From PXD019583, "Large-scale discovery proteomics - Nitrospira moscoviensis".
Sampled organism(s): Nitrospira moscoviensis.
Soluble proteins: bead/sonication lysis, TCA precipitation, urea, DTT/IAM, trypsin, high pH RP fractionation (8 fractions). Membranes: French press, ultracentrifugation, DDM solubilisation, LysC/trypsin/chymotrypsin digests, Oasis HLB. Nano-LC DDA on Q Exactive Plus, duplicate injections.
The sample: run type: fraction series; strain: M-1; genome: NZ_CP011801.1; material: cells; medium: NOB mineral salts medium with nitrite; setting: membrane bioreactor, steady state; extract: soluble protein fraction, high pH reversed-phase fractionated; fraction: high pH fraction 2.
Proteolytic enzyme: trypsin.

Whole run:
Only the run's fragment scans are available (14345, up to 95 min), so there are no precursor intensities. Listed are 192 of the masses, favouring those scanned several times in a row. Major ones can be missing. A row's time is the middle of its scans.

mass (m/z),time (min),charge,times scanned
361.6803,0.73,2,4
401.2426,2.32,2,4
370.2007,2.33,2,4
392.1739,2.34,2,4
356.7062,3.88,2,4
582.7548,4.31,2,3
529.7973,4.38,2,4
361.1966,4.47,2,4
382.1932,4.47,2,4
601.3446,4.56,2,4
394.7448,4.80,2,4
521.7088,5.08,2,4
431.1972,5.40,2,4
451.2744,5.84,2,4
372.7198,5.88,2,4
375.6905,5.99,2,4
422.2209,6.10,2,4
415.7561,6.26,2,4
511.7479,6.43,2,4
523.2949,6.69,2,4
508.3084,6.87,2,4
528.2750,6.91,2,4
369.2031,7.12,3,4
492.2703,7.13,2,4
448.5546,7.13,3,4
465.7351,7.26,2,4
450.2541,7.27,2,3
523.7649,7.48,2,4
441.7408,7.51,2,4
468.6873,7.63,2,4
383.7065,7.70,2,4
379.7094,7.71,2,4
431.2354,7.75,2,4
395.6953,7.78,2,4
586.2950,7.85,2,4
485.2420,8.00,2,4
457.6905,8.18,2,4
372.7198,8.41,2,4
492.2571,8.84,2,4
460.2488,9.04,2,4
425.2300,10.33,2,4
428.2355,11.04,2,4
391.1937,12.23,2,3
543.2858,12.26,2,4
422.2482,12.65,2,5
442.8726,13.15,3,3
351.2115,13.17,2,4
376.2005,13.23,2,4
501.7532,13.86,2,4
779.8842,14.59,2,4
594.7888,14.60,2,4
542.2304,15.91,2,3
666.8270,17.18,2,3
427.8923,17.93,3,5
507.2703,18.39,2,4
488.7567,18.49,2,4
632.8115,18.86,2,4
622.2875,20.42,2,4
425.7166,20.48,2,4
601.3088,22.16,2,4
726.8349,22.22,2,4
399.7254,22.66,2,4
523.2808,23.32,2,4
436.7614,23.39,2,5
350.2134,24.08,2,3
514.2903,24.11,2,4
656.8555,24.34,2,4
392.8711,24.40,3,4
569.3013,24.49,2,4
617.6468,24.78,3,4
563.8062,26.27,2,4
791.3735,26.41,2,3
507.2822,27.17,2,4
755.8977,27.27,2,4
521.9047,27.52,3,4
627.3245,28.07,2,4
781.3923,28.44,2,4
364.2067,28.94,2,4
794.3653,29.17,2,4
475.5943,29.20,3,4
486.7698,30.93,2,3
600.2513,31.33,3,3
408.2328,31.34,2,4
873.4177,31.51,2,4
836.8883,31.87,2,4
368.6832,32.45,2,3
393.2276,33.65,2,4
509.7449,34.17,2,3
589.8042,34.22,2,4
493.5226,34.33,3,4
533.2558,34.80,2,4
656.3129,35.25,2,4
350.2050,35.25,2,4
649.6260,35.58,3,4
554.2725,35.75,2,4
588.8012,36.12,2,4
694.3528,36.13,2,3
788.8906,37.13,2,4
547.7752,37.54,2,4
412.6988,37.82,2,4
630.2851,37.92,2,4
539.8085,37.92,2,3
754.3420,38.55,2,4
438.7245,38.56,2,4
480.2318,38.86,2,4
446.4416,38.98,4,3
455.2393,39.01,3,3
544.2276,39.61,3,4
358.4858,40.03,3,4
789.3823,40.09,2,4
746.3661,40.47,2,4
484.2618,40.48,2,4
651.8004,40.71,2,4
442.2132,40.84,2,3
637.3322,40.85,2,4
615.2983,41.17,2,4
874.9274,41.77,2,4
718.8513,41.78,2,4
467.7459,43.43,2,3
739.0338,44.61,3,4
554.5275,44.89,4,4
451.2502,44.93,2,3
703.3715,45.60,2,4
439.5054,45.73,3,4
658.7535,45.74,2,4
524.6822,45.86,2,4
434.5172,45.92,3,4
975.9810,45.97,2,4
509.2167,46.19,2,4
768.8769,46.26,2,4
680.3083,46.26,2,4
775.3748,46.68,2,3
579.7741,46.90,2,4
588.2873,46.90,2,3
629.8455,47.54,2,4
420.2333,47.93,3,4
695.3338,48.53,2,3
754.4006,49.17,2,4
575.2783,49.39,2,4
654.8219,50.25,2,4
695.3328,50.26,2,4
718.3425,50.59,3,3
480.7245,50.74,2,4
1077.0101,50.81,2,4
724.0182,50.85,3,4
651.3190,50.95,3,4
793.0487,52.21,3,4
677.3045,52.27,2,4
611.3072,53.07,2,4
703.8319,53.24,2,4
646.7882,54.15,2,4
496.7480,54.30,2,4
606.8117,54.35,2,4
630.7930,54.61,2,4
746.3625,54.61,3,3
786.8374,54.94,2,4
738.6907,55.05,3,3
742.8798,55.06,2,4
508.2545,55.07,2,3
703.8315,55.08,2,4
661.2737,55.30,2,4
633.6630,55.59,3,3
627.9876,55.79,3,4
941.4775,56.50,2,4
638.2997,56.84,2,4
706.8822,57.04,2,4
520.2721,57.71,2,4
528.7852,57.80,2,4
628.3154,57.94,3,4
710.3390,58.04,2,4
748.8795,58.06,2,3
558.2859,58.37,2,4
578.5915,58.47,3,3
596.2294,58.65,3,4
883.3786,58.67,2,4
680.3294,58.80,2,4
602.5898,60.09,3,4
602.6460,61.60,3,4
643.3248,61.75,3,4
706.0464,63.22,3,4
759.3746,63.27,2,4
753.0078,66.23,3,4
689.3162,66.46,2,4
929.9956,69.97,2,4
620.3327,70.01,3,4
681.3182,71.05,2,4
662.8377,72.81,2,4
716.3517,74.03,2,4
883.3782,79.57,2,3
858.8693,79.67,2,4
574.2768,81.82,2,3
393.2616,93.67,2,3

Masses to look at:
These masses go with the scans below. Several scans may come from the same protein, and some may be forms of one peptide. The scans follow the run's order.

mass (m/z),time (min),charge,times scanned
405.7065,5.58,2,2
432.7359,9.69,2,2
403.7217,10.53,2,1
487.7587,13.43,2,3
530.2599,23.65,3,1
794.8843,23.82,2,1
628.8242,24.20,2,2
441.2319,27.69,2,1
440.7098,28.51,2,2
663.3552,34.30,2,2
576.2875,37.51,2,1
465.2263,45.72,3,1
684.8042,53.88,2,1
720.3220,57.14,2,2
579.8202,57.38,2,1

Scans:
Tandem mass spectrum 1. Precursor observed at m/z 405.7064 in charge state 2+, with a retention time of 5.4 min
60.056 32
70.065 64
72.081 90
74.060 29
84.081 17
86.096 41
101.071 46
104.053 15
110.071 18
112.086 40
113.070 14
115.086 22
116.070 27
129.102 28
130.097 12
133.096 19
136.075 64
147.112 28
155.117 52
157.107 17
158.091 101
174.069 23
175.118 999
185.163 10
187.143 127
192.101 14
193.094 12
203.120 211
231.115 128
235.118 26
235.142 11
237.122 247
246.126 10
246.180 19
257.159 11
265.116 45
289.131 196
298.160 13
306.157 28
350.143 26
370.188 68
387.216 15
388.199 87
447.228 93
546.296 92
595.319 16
Peak assignments: y1 +R 175.118; y5 447.228; y6 +V 546.296; b2 +TY 265.116; y1-H2O 157.107; y1-NH3 158.091; a1 74.060; a2 237.122; immonium V 72.081; immonium R-NH3 112.086; immonium Y 136.075
Best candidate: TYVGGGTR (prob. 0.90)

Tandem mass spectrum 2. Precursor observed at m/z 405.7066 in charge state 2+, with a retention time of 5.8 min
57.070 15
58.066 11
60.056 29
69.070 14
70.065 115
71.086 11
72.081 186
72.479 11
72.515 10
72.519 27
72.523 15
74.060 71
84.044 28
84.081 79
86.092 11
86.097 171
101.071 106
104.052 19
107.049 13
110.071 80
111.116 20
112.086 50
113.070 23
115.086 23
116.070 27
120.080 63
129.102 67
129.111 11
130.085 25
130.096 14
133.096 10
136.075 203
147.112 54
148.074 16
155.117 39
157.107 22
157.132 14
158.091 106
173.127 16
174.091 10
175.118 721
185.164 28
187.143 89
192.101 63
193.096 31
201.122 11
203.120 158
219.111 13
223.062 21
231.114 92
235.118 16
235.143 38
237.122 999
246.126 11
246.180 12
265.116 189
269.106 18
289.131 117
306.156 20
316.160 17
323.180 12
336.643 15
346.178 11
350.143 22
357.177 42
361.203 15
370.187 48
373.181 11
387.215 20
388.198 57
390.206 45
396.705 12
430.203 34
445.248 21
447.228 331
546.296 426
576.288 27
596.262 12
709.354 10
The same precursor as scan 1 and at about the same time. Shared peaks include scan 1's b2, y1, y5 and y6.
Peak assignments: y1 +R 175.118; y4 +GGT 390.206; y5 +G 447.228; y6 +V 546.296; y7 +Y 709.354; b2 +TY 265.116; y1-H2O 157.107; y1-NH3 158.091; y3-NH3 316.160; y4-NH3 373.181; y5-NH3 430.203; b3-H2O 346.178; a1 74.060; a2 237.122; p-H2O^2+ 396.705; immonium V 72.081; immonium R-NH3 112.086; immonium R 129.111; immonium Y 136.075
Best candidate: TYVGGGTR (prob. 0.99)

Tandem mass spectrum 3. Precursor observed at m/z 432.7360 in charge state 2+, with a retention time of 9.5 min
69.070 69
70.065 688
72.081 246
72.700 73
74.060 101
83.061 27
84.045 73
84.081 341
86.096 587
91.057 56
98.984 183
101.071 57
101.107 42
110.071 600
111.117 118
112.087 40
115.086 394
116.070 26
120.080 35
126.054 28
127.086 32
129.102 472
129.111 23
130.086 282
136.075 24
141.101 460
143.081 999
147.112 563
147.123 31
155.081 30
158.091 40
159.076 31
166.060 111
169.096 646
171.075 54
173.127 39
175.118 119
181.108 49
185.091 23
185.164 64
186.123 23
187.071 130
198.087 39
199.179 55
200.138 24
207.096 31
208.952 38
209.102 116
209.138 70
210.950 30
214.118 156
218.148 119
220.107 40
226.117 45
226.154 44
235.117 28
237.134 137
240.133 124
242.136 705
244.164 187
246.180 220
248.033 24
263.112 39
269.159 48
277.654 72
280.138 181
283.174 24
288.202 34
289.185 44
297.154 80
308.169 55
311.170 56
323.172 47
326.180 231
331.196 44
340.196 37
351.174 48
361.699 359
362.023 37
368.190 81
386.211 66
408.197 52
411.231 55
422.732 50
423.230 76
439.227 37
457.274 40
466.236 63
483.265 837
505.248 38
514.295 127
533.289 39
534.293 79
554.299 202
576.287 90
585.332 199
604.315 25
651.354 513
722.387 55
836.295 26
Peak assignments: y1 +R 175.118; y2 +L 288.202; y5 +RDY 722.387; y5^2+ 361.699; b2 +AA 143.081; y1-NH3 158.091; a2 115.086; immonium L/I 86.096; immonium R-NH3 112.087; immonium R 129.111; immonium Y 136.075
Best candidate: AARDYLR (prob. 0.50)

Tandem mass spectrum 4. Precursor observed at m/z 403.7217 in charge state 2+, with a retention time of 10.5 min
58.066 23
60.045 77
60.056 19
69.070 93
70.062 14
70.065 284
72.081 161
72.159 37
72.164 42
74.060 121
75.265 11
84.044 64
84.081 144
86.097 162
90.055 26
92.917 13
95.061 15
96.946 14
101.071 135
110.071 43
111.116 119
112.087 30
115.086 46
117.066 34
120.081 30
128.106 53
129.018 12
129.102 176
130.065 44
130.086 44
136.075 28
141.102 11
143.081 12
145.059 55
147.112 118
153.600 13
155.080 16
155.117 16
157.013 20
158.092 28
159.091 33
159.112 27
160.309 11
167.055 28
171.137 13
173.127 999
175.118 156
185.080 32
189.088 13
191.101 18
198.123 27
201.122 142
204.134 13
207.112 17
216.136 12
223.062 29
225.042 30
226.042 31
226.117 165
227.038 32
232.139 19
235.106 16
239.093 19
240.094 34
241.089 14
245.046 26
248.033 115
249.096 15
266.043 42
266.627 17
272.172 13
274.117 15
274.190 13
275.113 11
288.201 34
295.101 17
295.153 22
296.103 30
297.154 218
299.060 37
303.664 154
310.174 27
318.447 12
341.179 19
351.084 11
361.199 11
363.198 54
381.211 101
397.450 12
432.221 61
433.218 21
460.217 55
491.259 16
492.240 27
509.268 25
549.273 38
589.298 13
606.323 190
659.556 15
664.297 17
Peak assignments: y1 +K 147.112; y2 +Y 310.174; y3 +A 381.211; y4 +Q 509.268; y5 +P 606.323; y5^2+ 303.664; b2 +TV 201.122; y1-H2O 129.102; y1-NH3 130.086; y3-H2O 363.198; y4-H2O 491.259; y4-NH3 492.240; y5-NH3 589.298; y5-NH3^2+ 295.153; a1 74.060; a2 173.127; PQ-CO internal 198.123; AY-CO internal 207.112; PQ internal 226.117; AY internal 235.106; PQA internal 297.154; PQAY internal 460.217; immonium P 70.065; immonium V 72.081; immonium Q-NH3 84.044; immonium K-NH3 84.081; immonium Q 101.071; immonium Y 136.075
Best candidate: TVPQAYK (prob. 0.99)

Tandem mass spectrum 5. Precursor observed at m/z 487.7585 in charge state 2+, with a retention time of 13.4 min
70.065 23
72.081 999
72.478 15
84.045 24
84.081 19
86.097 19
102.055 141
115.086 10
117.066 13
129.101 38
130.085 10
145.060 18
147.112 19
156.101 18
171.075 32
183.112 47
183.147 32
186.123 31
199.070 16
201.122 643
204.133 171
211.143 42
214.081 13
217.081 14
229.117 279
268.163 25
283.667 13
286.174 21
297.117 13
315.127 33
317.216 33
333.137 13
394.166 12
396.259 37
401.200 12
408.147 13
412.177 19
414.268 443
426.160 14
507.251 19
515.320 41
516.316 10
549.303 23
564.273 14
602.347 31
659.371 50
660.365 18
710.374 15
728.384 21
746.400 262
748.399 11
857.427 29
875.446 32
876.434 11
Peak assignments: y1 +K 147.112; y2 +G 204.133; y3 +L 317.216; y4 +P 414.268; y5 +T 515.320; y6 +S 602.347; y7 +G 659.371; y8 +S 746.400; y9 +E 875.446; b2 +VE 229.117; y1-H2O 129.101; y1-NH3 130.085; y2-H2O 186.123; y4-H2O 396.259; y8-H2O 728.384; y9-H2O 857.427; a2 201.122; SG-CO internal 117.066; SG internal 145.060; PL-CO internal 183.147; ES-H2O internal 199.070; PL internal 211.143; ES internal 217.081; PLG internal 268.163; SGST internal 333.137; immonium P 70.065; immonium V 72.081; immonium E-H2O 84.045; immonium K-NH3 84.081; immonium L/I 86.097; immonium E 102.055
Best candidate: VESGSTPLGK (prob. 0.99)

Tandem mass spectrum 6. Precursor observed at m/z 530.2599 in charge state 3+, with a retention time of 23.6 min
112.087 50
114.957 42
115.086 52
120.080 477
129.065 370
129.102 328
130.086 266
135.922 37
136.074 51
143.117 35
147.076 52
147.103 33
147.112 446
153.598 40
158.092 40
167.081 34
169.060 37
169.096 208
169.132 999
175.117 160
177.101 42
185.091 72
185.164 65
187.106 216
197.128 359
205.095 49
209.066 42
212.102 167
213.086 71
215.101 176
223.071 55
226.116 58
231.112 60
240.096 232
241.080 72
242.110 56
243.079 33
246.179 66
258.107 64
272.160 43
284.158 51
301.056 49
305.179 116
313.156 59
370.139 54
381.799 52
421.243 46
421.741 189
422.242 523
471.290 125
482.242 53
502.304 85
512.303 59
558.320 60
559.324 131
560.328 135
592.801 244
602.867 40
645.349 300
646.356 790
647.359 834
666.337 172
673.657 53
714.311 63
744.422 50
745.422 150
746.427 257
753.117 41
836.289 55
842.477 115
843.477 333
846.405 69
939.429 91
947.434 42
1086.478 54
Peak assignments: y1 +K 147.112; y2 +V 246.179; y5 +GPA 471.290; y12^2+ 592.801; y13^2+ +F 666.337; b2 +EQ 258.107; y1-H2O 129.102; y1-NH3 130.086; b2-H2O 240.096; b2-NH3 241.080; immonium R-NH3 112.087; immonium F 120.080
Best candidate: EQFGAEQRGDGPAVK (prob. 0.90)

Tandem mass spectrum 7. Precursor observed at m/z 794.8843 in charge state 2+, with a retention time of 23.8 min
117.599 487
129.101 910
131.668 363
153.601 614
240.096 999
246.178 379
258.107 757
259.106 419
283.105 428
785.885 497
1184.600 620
Peak assignments: y2 +VK 246.178; y12 1184.600; b2 +EQ 258.107; y1-H2O 129.101; b2-H2O 240.096; p-H2O^2+ 785.885
Best candidate: EQFGAEQRGDGPAVK (prob. 0.60)

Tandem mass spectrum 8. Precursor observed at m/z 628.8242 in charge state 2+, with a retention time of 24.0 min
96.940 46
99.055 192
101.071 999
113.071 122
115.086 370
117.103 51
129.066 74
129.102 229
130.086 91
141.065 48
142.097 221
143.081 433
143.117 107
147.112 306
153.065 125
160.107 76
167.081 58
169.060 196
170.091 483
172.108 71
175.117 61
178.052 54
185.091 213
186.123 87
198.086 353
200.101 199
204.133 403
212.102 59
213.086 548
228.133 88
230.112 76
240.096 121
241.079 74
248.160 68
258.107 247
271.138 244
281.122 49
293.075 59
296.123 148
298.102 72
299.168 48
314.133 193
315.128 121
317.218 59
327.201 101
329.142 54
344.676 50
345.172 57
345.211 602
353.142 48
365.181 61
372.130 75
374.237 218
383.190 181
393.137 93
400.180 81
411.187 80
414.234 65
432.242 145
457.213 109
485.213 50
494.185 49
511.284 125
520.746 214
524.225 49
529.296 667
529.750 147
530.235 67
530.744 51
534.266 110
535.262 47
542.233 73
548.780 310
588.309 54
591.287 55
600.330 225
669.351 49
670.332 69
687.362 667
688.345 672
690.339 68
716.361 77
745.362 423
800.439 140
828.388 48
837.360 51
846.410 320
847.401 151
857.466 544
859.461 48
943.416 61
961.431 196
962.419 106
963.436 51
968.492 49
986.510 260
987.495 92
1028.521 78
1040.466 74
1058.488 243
Peak assignments: y1 +K 147.112; y2 +T 248.160; y3 +P 345.211; y4 +S 432.242; y5 +P 529.296; y6 +A 600.330; y7 +S 687.362; y8 +I 800.439; y9 +G 857.466; y10 +E 986.510; b2 +AA 143.081; b3 +Q 271.138; b4 +E 400.180; y1-H2O 129.102; y1-NH3 130.086; y3-H2O 327.201; y4-H2O 414.234; y5-H2O 511.284; y7-H2O 669.351; y7-NH3 670.332; y10-H2O 968.492; y11-H2O^2+ 548.780; a2 115.086; QEG internal 315.128; AQE internal 329.142; PSPT internal 383.190; immonium Q 101.071
Best candidate: AAQEGISAPSPTK (prob. 0.99)

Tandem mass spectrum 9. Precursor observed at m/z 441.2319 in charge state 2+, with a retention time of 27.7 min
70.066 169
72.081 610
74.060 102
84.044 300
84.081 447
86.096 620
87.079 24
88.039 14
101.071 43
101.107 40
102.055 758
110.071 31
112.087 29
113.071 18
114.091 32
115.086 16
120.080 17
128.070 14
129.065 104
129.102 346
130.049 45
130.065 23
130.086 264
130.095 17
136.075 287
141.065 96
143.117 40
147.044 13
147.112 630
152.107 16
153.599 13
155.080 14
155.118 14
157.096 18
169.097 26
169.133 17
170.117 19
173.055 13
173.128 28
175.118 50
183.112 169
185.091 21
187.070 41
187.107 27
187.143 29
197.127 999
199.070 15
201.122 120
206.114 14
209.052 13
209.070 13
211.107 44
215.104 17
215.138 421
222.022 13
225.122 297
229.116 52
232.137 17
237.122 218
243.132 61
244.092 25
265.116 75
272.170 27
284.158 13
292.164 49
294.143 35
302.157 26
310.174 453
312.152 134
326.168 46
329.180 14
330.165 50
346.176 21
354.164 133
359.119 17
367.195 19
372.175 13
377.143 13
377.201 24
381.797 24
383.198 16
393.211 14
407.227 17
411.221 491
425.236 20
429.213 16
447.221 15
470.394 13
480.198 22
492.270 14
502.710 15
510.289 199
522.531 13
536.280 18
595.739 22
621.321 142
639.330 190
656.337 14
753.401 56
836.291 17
Peak assignments: y1 +K 147.112; y2 +Y 310.174; y3 +T 411.221; y4 +V 510.289; y5 +E 639.330; b2 +EL 243.132; b3 +E 372.175; y1-H2O 129.102; y1-NH3 130.086; y2-H2O 292.164; y3-H2O 393.211; y5-H2O 621.321; b2-H2O 225.122; b3-H2O 354.164; a1 102.055; a2 215.138; VT-CO internal 173.128; VT-H2O internal 183.112; VT internal 201.122; EV-H2O internal 211.107; EV internal 229.116; TY-CO internal 237.122; TY internal 265.116; EVT-H2O internal 312.152; EVT internal 330.165; immonium V 72.081; immonium T 74.060; immonium E-H2O 84.044; immonium K-NH3 84.081; immonium L/I 86.096; immonium K 101.107; immonium Y 136.075
Best candidate: ELEVTYK (prob. 0.99)

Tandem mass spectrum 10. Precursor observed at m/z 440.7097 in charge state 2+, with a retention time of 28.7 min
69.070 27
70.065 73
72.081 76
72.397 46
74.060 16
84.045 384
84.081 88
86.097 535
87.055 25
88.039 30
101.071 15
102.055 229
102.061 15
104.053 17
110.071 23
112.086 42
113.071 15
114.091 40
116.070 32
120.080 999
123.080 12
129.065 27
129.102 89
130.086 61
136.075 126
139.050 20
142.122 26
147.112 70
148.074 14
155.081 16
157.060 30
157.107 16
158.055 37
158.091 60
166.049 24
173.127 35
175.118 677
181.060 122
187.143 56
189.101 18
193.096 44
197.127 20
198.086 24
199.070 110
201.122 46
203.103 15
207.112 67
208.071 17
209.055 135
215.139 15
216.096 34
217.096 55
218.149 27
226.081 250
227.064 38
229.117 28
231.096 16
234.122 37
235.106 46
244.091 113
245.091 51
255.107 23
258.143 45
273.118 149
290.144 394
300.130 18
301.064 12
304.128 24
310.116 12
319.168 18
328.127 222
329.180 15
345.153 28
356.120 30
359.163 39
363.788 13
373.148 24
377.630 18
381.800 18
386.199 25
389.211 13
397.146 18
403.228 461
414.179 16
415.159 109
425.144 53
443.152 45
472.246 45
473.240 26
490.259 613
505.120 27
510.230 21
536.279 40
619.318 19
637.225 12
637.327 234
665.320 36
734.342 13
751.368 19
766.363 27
Peak assignments: y1 +R 175.118; y2 +D 290.144; y3 +I 403.228; y4 +S 490.259; y5 +F 637.327; y5^2+ 319.168; y6 +N 751.368; b2 +EN 244.091; y1-H2O 157.107; y1-NH3 158.091; y2-NH3 273.118; y3-NH3 386.199; y4-H2O 472.246; y5-H2O 619.318; y6-NH3 734.342; b2-H2O 226.081; b2-NH3 227.064; b3-H2O 373.148; a1 102.055; a2 216.096; SI-CO internal 173.127; SI internal 201.122; FS-CO internal 207.112; FS-H2O internal 217.096; ID internal 229.117; FS internal 235.106; immonium E-H2O 84.045; immonium L/I 86.097; immonium N 87.055; immonium D 88.039; immonium R-NH3 112.086; immonium F 120.080
Best candidate: ENFSIDR (prob. 0.99)

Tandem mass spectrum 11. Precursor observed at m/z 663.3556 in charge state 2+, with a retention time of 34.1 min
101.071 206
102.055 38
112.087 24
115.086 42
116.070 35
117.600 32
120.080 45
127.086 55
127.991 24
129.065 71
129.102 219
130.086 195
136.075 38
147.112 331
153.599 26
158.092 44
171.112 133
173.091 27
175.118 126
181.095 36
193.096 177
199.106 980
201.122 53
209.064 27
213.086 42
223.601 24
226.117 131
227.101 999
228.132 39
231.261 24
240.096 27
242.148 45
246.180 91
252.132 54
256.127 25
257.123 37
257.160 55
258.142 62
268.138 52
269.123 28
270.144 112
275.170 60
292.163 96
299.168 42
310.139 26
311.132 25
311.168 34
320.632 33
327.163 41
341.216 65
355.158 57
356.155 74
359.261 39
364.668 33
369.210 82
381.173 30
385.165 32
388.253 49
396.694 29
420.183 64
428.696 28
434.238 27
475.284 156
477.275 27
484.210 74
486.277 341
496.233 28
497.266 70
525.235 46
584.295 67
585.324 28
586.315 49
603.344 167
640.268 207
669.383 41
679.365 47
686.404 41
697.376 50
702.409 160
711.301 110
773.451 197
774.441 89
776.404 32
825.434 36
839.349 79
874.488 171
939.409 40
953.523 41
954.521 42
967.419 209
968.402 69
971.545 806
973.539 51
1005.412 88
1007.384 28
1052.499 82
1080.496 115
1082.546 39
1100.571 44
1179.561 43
Peak assignments: y1 +K 147.112; y2 +Q 275.170; y3 +L 388.253; y4 +S 475.284; y5 +Q 603.344; y6 +V 702.409; y7 +A 773.451; y8 +T 874.488; y9 +P 971.545; y9^2+ 486.277; b2 +GA 129.065; b3 +P 226.117; b4 +E 355.158; y1-H2O 129.102; y1-NH3 130.086; y2-H2O 257.160; y2-NH3 258.142; y5-NH3 586.315; y9-NH3 954.521; y9-H2O^2+ 477.275; a2 101.071; a4 327.163; PTA-H2O internal 252.132; PTA internal 270.144; AVQ internal 299.168; PTAV internal 369.210; PEPTA internal 496.233; PTAVQ internal 497.266; immonium E 102.055
Best candidate: GAPEPTAVQSLQK (prob. 0.99)

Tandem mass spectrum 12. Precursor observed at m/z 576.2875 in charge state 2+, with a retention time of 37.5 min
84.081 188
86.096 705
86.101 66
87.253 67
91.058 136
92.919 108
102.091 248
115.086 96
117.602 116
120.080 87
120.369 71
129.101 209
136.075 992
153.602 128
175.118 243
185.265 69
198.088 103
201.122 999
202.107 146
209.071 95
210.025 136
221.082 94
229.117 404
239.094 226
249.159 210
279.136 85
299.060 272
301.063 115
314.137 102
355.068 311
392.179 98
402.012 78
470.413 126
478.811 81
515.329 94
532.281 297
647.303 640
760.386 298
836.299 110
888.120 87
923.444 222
Peak assignments: y1 +R 175.118; y5 532.281; y6 +N(deam) 647.303; y7 +I 760.386; y8 +Y 923.444; b2 +DI 229.117; b3 +Y 392.179; a2 201.122; immonium L/I 86.096; immonium Y 136.075
Best candidate: DIYIN(deam)QTGAR (prob. 0.98)

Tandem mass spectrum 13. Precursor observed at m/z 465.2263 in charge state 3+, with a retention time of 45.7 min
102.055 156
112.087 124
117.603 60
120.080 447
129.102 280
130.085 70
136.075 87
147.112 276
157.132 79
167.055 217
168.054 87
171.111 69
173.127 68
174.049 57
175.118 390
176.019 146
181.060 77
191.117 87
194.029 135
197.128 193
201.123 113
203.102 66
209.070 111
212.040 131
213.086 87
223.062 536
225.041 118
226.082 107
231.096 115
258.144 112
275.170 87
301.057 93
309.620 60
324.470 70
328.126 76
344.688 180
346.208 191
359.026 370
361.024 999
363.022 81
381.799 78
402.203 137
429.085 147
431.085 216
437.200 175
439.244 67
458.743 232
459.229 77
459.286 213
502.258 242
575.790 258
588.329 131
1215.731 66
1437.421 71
Peak assignments: y1 +R 175.118; y5^2+ 344.688; y6^2+ +D 402.203; y7^2+ +I 458.743; y8^2+ +S 502.258; y9^2+ +F 575.790; b2-H2O 226.082; a1 102.055; immonium R-NH3 112.087; immonium F 120.080
Best candidate: ENFSIDRELDR (prob. 0.99)

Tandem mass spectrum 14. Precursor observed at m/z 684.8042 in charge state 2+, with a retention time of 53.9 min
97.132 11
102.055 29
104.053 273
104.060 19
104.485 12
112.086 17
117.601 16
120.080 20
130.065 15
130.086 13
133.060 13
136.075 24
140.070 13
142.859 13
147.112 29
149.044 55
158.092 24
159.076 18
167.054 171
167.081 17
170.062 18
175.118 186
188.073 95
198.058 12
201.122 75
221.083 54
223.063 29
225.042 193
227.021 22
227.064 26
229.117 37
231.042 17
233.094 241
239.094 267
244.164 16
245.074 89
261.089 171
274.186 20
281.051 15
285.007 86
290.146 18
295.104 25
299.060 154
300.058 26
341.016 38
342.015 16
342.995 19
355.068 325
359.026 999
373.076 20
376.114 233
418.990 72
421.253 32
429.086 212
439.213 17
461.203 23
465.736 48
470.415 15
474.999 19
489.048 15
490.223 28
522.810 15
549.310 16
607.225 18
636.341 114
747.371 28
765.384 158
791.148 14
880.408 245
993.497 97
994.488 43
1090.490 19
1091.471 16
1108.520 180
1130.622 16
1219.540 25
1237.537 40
Peak assignments: y1 +R 175.118; y2 +V 274.186; y3 +F 421.253; y4 +Q 549.310; y5 +S 636.341; y6 +E 765.384; y7 +D 880.408; y8 +I 993.497; y9 +D 1108.520; b2 +ME 261.089; b3 +D 376.114; y1-NH3 158.092; y6-H2O 747.371; a2 233.094; immonium E 102.055; immonium M 104.053; immonium R-NH3 112.086; immonium F 120.080
Best candidate: MEDIDESQFVR (prob. 0.99)

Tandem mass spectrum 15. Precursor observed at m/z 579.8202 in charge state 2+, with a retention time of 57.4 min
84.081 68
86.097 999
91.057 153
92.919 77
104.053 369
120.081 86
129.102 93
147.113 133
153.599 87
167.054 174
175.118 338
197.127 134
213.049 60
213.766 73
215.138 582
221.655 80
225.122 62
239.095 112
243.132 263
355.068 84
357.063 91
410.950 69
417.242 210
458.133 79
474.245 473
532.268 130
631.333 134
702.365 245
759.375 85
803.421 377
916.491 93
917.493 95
Peak assignments: y1 +R 175.118; y3 +LE 417.242; y4 +D 532.268; y5 +V 631.333; y6 +A 702.365; y7 +T 803.421; y8 +I 916.491; b2 +EL 243.132; b2-H2O 225.122; a2 215.138; immonium L/I 86.097; y8 iso1 917.493
Best candidate: ELITAVDLER (prob. 0.99)

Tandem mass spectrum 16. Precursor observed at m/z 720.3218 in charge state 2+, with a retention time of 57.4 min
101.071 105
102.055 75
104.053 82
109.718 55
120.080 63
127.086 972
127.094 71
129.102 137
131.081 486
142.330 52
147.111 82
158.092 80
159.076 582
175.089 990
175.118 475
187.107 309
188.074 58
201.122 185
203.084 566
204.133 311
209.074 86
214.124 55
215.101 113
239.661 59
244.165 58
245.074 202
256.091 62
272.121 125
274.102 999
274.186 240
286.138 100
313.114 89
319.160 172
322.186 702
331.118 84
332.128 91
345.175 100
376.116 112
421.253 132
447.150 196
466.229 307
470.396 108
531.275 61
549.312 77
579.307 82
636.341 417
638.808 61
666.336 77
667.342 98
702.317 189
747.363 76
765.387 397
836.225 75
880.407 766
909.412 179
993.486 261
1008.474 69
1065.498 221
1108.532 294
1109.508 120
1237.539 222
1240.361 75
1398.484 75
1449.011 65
Compared with scan 14, this peptide measures about 71.04 Da heavier. The peaks in common include that scan's y2, y3, y4, y5, y6, y7, y8 and y9. Shifted by that mass: scan 14's b2 to 332.128 (b3 here), b3 to 447.150 (b4 here).
Peak assignments: y1 +R 175.118; y2 +V 274.186; y3 +F 421.253; y4 +Q 549.312; y5 +S 636.341; y6 +E 765.387; y7 +D 880.407; y8 +I 993.486; y9 +D 1108.532; b2 +AM 203.084; b3 +E 332.128; b4 +D 447.150; y1-NH3 158.092; y6-H2O 747.363; a2 175.089; MED internal 376.116; immonium Q 101.071; immonium E 102.055; immonium M 104.053; immonium F 120.080
Best candidate: AMEDIDESQFVR (prob. 0.99)

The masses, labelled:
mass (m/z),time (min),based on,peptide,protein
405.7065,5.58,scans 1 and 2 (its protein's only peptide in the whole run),TYVGGGTR,CBS domain-containing protein (A0A0K2GH30) (rests on one peptide)
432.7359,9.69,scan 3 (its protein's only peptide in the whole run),AARDYLR (uncertain),"Putative Mechanosensitive ion channel family protein (A0A0K2GJA2), if the peptide is right (rests on one peptide)"
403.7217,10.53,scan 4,TVPQAYK,ppdK
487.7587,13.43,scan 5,VESGSTPLGK,ppdK
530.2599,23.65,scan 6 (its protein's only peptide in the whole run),EQFGAEQRGDGPAVK,Uncharacterized protein (A0A0K2G9C9) (rests on one peptide)
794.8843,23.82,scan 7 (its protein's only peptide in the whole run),EQFGAEQRGDGPAVK (uncertain),"Uncharacterized protein (A0A0K2G9C9), if the peptide is right (rests on one peptide)"
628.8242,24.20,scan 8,AAQEGISAPSPTK,Uncharacterized protein (A0A0K2G7S0)
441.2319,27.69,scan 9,ELEVTYK,ppdK
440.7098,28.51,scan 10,ENFSIDR,Molybdopterin synthase catalytic subunit (A0A0K2GA93)
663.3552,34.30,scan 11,GAPEPTAVQSLQK,Outer membrane lipoprotein BamD-like domain-containing protein (A0A0K2GDF4)
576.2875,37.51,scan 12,DIYIN(deam)QTGAR,Hemoglobin-like protein HbN (Modular protein) (Modular protein) (A0A0K2GHS1) (or a close relative)
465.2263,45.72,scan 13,ENFSIDRELDR,Molybdopterin synthase catalytic subunit (A0A0K2GA93)
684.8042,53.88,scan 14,MEDIDESQFVR,Molybdopterin synthase catalytic subunit (A0A0K2GA93)
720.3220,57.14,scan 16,AMEDIDESQFVR,Molybdopterin synthase catalytic subunit (A0A0K2GA93)
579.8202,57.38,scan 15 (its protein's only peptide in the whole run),ELITAVDLER,rimM (rests on one peptide)

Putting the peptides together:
- Scans 4, 5 and 9: 3 peptides of Pyruvate, phosphate dikinase (ppdK, A0A0K2GF53). These scans cover residues 301-314 and 389-398 of its 935 residues.
- Scans 10, 13, 14 and 16: 4 peptides of Molybdopterin synthase catalytic subunit (NITMOv2_1438, A0A0K2GA93). These scans cover residues 112-123 and 127-137 of its 258 residues.